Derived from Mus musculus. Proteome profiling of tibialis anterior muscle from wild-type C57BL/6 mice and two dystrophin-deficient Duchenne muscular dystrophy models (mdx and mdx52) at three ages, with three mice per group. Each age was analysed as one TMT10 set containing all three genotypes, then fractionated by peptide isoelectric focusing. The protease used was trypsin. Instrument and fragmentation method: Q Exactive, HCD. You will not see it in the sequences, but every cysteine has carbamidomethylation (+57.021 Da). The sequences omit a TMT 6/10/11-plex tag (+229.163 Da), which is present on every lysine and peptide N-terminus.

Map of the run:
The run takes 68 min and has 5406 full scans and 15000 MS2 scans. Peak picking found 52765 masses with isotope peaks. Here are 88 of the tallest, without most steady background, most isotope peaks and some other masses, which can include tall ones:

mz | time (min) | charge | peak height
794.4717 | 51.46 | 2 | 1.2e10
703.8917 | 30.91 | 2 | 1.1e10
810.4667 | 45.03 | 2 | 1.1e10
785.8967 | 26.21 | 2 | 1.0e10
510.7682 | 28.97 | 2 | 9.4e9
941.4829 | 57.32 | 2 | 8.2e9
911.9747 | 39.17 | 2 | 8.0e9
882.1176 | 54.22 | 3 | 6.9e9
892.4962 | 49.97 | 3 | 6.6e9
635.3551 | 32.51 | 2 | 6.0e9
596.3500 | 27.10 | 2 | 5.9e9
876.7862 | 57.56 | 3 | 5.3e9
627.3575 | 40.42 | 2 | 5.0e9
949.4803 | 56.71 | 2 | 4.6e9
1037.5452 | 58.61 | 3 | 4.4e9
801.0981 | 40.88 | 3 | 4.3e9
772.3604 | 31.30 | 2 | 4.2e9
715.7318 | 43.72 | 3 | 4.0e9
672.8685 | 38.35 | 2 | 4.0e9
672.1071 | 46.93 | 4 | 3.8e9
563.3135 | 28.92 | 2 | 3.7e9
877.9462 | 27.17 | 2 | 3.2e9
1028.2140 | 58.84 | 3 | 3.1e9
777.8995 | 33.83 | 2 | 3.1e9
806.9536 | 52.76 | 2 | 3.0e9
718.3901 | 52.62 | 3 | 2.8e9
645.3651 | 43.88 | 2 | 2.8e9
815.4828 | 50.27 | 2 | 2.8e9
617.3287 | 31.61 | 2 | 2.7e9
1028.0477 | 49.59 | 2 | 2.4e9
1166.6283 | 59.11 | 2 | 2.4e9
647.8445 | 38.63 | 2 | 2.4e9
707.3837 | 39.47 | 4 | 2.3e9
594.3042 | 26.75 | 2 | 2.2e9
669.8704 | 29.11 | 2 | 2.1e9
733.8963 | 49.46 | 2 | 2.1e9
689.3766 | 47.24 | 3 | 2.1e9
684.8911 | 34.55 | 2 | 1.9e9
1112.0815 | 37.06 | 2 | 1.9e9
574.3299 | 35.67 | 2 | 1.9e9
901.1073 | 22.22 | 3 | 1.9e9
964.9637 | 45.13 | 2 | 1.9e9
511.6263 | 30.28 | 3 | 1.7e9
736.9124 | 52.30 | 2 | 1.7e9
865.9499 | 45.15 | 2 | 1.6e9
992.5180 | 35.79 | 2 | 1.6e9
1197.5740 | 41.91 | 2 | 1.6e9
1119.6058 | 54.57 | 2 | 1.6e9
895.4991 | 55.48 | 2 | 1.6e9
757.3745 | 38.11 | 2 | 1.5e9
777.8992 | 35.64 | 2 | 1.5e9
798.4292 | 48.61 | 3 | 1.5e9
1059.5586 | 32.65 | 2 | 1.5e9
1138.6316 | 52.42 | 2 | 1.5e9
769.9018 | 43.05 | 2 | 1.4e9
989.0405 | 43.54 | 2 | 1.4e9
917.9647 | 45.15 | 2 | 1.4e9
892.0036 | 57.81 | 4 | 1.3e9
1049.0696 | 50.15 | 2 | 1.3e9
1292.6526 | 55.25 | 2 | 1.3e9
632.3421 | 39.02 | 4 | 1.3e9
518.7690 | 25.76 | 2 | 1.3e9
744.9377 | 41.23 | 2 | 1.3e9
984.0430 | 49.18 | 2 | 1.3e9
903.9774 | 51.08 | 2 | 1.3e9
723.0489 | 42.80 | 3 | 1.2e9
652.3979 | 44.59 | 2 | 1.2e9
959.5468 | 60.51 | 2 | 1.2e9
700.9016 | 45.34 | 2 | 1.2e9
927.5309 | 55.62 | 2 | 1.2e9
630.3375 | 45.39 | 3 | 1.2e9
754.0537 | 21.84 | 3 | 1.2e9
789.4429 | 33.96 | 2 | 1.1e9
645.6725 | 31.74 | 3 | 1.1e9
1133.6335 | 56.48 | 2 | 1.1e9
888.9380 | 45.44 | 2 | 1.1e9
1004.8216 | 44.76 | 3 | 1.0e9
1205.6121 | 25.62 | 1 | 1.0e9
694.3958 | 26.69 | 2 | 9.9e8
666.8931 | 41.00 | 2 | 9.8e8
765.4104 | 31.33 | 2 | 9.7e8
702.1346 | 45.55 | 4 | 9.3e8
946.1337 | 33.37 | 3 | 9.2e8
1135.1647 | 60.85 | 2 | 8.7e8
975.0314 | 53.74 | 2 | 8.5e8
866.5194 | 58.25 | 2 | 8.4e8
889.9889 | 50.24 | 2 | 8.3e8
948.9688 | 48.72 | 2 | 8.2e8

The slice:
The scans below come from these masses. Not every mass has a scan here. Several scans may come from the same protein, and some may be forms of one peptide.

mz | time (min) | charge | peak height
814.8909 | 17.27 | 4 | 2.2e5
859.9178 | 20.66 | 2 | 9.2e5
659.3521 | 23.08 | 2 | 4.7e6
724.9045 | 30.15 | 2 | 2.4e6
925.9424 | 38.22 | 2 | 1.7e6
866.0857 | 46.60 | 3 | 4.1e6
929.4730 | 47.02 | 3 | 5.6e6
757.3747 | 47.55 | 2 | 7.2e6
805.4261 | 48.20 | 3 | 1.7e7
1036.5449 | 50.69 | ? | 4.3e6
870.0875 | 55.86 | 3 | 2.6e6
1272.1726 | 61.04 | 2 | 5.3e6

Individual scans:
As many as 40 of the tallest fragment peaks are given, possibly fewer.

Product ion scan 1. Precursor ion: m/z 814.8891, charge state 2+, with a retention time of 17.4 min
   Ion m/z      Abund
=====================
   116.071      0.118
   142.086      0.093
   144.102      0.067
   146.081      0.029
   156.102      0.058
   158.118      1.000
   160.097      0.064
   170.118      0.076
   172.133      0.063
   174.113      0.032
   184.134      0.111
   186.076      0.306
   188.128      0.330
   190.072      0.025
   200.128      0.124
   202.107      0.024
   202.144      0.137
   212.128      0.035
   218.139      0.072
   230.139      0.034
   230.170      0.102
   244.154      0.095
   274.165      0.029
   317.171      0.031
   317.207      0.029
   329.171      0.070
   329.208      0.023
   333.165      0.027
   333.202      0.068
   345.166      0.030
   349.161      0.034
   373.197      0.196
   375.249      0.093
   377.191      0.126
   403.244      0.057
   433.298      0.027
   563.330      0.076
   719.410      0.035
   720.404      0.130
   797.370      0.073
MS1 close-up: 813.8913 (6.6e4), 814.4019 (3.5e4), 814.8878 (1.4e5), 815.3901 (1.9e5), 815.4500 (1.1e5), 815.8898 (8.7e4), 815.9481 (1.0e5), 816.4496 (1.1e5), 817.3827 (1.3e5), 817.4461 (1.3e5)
Peak assignments: nothing assigned
Best hit: none found

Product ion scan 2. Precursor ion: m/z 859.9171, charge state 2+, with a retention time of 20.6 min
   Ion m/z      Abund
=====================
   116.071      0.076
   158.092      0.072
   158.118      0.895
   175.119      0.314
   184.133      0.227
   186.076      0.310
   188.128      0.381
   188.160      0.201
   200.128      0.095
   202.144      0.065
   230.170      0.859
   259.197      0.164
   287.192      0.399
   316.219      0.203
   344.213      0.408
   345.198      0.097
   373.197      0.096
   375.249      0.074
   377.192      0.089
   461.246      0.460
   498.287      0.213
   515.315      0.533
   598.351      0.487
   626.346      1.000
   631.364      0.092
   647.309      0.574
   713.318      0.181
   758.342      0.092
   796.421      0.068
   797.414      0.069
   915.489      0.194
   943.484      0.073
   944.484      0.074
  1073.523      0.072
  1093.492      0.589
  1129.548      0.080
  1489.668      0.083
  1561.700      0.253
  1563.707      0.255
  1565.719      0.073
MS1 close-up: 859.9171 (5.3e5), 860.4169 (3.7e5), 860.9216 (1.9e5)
Peak assignments: y1-NH3 at 158.092; y1 at 175.119; intact tag at 230.170; a1 at 259.197; b1 at 287.192; a2 at 316.219; b2 at 344.213; y4 at 461.246; b4 at 498.287; a5 at 598.351; b5 at 626.346; y6 at 647.309; y7-H2O at 758.342; b7 at 796.421; a8 at 915.489; b8 at 943.484; b8 M+1 at 944.484; y10 at 1093.492; b10 at 1129.548
Best hit: GGPGQP(ox)GFEGEQGTR (confidence 75%)

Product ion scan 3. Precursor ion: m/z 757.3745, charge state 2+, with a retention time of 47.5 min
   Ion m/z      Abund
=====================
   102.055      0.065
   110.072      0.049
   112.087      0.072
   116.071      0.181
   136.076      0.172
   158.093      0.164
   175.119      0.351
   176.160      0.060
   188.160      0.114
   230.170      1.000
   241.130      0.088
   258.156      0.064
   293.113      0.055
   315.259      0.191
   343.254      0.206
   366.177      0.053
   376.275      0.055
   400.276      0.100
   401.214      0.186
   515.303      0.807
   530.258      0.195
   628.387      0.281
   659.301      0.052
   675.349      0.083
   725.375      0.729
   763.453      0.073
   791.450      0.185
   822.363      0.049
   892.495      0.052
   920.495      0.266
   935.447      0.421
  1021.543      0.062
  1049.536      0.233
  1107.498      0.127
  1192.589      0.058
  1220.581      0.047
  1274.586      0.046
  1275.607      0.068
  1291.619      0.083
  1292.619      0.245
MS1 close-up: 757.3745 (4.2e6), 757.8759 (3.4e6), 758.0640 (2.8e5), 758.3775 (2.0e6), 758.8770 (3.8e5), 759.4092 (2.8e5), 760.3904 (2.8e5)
Peak assignments: imm(E) at 102.055; imm(R-NH3) at 112.087; imm(Y) at 136.076; y1-NH3 at 158.093; y1 at 175.119; intact tag at 230.170; y2-CH4SO at 258.156; internal YE at 293.113; a1 at 315.259; b1 at 343.254; b2 at 400.276; y3-CH4SO at 401.214; b3 at 515.303; y4-CH4SO at 530.258; b4 at 628.387; y5-CH4SO at 659.301; parent-CH4SO^2 at 725.375; a5 at 763.453; b5 at 791.450; y6-CH4SO at 822.363; a6 at 892.495; b6 at 920.495; y7-CH4SO at 935.447; a7 at 1021.543; b7 at 1049.536; y9-CH4SO at 1107.498; b8 at 1192.589
Best hit: LGDLYEEE(me)M(ox)R (confidence 85%); else LGDLYEE(me)EM(ox)R (confidence 5%)
Same sequence; the site is what is uncertain.

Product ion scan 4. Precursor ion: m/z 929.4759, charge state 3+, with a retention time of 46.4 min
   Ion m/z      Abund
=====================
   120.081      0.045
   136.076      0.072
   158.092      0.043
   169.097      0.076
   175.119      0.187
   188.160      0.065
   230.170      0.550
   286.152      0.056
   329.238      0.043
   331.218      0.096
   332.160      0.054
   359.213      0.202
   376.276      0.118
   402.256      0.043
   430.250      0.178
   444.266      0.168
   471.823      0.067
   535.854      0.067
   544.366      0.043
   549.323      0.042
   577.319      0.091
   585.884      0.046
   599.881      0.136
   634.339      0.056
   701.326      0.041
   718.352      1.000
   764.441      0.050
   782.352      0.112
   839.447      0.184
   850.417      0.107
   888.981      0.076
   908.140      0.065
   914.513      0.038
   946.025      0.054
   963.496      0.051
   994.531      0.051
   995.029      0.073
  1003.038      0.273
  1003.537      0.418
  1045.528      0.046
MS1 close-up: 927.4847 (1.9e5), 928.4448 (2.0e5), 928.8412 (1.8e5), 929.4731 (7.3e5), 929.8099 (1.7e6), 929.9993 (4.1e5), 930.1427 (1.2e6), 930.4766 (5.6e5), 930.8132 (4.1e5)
Peak assignments: imm(F) at 120.081; imm(Y) at 136.076; y1-NH3 at 158.092; y1 at 175.119; intact tag at 230.170; y2-H2O at 286.152; a1 at 331.218; internal PAY at 332.160; b1 at 359.213; a2 at 402.256; b2 at 430.250; a3 at 549.323; b3 at 577.319; b4 at 634.339; y6-CH4SO at 718.352; y6 at 782.352; b11^2 at 839.447; b6 at 850.417; b12^2 at 888.981; parent-CH4SO^3 at 908.140; b7 at 963.496; b14-NH3^2 at 994.531; b14-NH3^2 M+1 at 995.029; b14^2 at 1003.038; b14^2 M+1 at 1003.537; y9-CH4SO at 1045.528
Best hit: EAFGSELQNKDVLDPAYM(ox)ER (confidence 99%)

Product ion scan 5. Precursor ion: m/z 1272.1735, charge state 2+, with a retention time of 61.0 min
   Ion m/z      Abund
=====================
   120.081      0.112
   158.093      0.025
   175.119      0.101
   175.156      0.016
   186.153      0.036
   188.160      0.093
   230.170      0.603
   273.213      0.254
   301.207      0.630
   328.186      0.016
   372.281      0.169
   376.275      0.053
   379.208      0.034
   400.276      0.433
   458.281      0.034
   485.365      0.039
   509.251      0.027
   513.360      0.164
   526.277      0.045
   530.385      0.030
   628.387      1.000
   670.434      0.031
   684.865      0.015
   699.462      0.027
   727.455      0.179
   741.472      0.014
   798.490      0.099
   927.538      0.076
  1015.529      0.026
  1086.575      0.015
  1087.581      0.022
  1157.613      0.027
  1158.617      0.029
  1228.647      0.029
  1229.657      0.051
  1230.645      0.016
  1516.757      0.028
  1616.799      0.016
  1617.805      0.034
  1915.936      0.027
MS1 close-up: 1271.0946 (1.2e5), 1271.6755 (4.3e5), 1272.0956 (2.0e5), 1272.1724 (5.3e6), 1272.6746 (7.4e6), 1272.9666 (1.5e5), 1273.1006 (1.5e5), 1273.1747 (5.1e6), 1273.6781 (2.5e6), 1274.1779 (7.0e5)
Peak assignments: imm(F) at 120.081; y1-NH3 at 158.093; y1 at 175.119; intact tag at 230.170; a1 at 273.213; b1 at 301.207; internal VLD at 328.186; a2 at 372.281; y3 at 379.208; b2 at 400.276; a3 at 485.365; y4-NH3 at 509.251; b3 at 513.360; y4 at 526.277; b4 at 628.387; a5 at 699.462; b5 at 727.455; b6 at 798.490; b7 at 927.538; y9 at 1015.529; y10 at 1086.575; y11 at 1157.613; y11 M+1 at 1158.617; y12 at 1228.647; y16 at 1616.799
Best hit: AVLDVAETGTEAAAATGFIFGFR (confidence 99%)

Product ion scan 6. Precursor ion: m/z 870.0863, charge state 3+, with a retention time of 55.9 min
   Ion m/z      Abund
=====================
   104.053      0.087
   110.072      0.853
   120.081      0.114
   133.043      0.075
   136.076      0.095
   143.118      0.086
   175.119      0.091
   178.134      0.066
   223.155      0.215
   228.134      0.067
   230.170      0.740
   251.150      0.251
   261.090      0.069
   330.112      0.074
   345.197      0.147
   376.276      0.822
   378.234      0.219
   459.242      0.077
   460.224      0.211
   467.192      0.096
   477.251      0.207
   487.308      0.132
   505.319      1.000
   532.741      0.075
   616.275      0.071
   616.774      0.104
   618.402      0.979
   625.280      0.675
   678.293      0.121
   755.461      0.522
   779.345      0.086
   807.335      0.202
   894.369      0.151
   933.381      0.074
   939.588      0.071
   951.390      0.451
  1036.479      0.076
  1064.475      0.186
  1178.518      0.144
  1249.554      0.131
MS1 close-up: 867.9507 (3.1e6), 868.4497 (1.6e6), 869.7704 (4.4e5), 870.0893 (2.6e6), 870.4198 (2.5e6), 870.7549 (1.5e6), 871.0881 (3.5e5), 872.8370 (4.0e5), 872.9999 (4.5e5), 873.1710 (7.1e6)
Peak assignments: imm(M) at 104.053; imm(H) at 110.072; imm(C(cam)) at 133.043; internal LH-CO at 223.155; internal LN at 228.134; intact tag at 230.170; internal LH at 251.150; internal ME at 261.090; b1 at 345.197; y1 at 376.276; y4^2 at 378.234; b2 at 460.224; y2-H2O at 487.308; y2 at 505.319; y3 at 618.402; b3 at 678.293; y4 at 755.461; a4 at 779.345; b4 at 807.335; b5 at 894.369; b6-H2O at 933.381; y6 at 939.588; b6 at 951.390; a7 at 1036.479; b7 at 1064.475; b8 at 1178.518; b9 at 1249.554
Best hit: DDW(diox)ESGLNAMECALHLEK (confidence 90%)

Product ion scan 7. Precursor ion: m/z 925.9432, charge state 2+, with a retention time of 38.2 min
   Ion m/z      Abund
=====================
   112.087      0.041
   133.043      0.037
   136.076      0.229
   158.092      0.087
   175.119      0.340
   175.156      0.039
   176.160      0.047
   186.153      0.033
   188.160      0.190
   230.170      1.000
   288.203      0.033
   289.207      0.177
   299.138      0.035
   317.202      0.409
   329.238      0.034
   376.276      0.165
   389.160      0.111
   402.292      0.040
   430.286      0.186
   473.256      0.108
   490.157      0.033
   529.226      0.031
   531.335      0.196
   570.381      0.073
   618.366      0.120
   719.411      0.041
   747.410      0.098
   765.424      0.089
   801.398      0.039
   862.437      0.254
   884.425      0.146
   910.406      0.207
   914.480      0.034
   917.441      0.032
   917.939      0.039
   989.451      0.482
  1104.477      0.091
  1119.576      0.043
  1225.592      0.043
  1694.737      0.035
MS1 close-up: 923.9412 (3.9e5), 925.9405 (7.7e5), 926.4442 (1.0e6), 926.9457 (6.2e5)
Peak assignments: nothing assigned
Best hit: not identified

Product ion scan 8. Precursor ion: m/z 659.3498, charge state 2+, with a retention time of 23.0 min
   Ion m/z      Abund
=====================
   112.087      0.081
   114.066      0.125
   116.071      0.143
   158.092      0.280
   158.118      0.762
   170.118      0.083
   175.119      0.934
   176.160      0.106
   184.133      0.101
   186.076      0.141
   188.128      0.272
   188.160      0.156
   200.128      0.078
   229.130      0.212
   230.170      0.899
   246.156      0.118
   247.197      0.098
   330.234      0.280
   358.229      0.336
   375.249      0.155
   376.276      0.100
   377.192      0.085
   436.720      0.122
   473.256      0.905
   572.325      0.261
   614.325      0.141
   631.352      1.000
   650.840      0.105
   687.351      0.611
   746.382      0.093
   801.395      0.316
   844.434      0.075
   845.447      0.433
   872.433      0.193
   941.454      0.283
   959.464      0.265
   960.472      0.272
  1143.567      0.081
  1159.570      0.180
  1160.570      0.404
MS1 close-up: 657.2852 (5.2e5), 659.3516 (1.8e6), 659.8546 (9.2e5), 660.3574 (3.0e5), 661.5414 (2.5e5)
Peak assignments: imm(R-NH3) at 112.087; y1-NH3 at 158.092; y1 at 175.119; y2-NH3 at 229.130; intact tag at 230.170; y2 at 246.156; a1 at 330.234; b1 at 358.229; b2 at 473.256; b3 at 572.325; y6-NH3 at 614.325; y6 at 631.352; parent-NH3^2 at 650.840; b4 at 687.351; y7 at 746.382; b5 at 801.395; a6 at 844.434; y8 at 845.447; b6 at 872.433; b7-H2O at 941.454; b7 at 959.464; y9 at 960.472
Best hit: QDVDNASLAR (confidence 99%)

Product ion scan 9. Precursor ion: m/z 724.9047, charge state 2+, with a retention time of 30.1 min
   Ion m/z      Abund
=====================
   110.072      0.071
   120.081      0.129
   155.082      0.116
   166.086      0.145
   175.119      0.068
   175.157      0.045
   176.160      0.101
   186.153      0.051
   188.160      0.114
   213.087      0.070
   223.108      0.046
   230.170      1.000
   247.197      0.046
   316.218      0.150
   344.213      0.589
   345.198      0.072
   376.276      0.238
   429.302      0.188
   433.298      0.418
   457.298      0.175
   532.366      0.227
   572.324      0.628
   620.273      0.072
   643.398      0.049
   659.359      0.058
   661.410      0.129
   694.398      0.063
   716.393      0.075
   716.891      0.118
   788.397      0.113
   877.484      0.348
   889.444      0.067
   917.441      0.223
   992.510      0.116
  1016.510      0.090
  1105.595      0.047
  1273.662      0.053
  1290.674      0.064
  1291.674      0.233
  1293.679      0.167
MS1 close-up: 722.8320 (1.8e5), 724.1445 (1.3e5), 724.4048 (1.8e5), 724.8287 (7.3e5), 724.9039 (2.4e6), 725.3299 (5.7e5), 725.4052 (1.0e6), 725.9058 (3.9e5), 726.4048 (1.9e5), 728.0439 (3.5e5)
Peak assignments: intact tag at 230.170; a1 at 316.218; b1 at 344.213; y1 at 376.276; a2 at 429.302; y2 at 433.298; b2 at 457.298; y3 at 532.366; b3 at 572.324; y4-H2O at 643.398; b4 at 659.359; y4 at 661.410; parent-NH3^2 at 716.393; parent-NH3^2 M+1 at 716.891; b5 at 788.397; y6 at 877.484; a6 at 889.444; b6 at 917.441; y7 at 992.510; b7 at 1016.510; y8 at 1105.595
Best hit: NIDSEEVGK (confidence 99%)

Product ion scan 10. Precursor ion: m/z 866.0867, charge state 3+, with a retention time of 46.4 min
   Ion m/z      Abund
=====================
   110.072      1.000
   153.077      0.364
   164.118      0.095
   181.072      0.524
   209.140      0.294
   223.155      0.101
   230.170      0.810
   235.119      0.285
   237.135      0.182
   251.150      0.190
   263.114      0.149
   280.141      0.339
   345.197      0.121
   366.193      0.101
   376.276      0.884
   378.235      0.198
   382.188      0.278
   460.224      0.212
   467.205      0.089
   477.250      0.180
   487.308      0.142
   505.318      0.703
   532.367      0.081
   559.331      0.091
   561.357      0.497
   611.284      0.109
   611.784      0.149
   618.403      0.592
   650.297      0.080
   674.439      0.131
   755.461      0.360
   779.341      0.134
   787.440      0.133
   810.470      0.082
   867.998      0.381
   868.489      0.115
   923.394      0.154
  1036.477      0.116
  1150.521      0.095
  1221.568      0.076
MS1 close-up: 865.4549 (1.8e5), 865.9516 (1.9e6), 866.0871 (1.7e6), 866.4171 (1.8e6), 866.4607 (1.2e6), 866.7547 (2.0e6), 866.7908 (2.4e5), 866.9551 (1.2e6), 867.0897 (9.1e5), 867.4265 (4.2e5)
Compared with scan 6, this peptide measures about 12.00 Da lighter. Recurring here: scan 6's b1, b2, y1, y2, y3, y4 and y4^2.
Peak assignments: imm(H) at 110.072; internal LH-CO at 223.155; intact tag at 230.170; internal LH at 251.150; b1 at 345.197; y1 at 376.276; y4^2 at 378.235; b2 at 460.224; y2-H2O at 487.308; y2 at 505.318; y3 at 618.403; b3 at 650.297; y4 at 755.461; b4 at 779.341; b6 at 923.394; b7 at 1036.477; b8 at 1150.521; b9 at 1221.568
Best hit: DDW(kyn)ESGLNAM(ox)ECALHLEK (confidence 90%)

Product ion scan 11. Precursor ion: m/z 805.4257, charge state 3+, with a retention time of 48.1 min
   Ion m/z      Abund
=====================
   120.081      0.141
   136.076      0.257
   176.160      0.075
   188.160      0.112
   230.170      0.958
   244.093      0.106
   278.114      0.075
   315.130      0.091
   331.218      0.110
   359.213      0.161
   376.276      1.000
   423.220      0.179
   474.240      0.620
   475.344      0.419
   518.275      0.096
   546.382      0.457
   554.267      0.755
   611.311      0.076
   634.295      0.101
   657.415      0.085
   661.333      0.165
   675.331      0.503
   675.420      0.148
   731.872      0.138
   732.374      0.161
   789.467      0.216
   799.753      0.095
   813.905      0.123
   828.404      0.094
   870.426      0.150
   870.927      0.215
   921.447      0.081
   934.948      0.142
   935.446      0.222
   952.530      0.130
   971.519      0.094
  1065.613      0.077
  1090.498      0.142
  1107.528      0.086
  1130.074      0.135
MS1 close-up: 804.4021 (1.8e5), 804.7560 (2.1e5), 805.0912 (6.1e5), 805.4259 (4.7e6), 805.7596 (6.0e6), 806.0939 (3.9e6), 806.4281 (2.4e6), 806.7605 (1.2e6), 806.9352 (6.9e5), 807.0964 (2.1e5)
Peak assignments: imm(F) at 120.081; imm(Y) at 136.076; intact tag at 230.170; internal NE at 244.093; internal YN at 278.114; internal NEA at 315.130; a1 at 331.218; b1 at 359.213; y1 at 376.276; b5^2 at 423.220; b2 at 474.240; y2 at 475.344; y3 at 546.382; b7^2 at 554.267; y4-H2O at 657.415; b9^2 at 675.331; y4 at 675.420; b10^2 at 731.872; b10^2 M+1 at 732.374; y5 at 789.467; parent-NH3^3 at 799.753; b5-NH3 at 828.404; b12^2 at 870.426; b12^2 M+1 at 870.927; b13^2 at 934.948; b13^2 M+1 at 935.446; y6 at 952.530; y7 at 1065.613; b7-NH3 at 1090.498; b7 at 1107.528
Best hit: EDTNRFDLELYNEAVK (confidence 99%)

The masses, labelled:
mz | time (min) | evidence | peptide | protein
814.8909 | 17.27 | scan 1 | unknown | -
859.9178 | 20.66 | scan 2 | GGPGQP(ox)GFEGEQGTR (uncertain) | Col6a3, if the peptide is right
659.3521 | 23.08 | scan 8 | QDVDNASLAR | Vim
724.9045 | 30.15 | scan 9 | NIDSEEVGK | Col6a3
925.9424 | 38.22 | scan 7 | unknown | -
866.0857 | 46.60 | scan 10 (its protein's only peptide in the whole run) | DDW(kyn)ESGLNAM(ox)ECALHLEK | Fth1 (rests on one peptide)
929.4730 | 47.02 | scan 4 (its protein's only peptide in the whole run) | EAFGSELQNKDVLDPAYM(ox)ER | Ears2 (rests on one peptide)
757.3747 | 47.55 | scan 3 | LGDLYEEE(me)M(ox)R (site uncertain) | Vim
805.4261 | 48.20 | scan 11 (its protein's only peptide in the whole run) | EDTNRFDLELYNEAVK | Rpa3 (rests on one peptide)
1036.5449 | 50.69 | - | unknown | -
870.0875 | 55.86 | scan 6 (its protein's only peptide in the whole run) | DDW(diox)ESGLNAMECALHLEK | Fth1 (rests on one peptide)
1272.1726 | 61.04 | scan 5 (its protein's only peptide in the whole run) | AVLDVAETGTEAAAATGFIFGFR | Serpina3m (rests on one peptide)

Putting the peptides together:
- Scans 3 and 8: 2 peptides of Vimentin (Vim, P20152). These scans cover residues 146-155 and 208-217 of its 466 residues.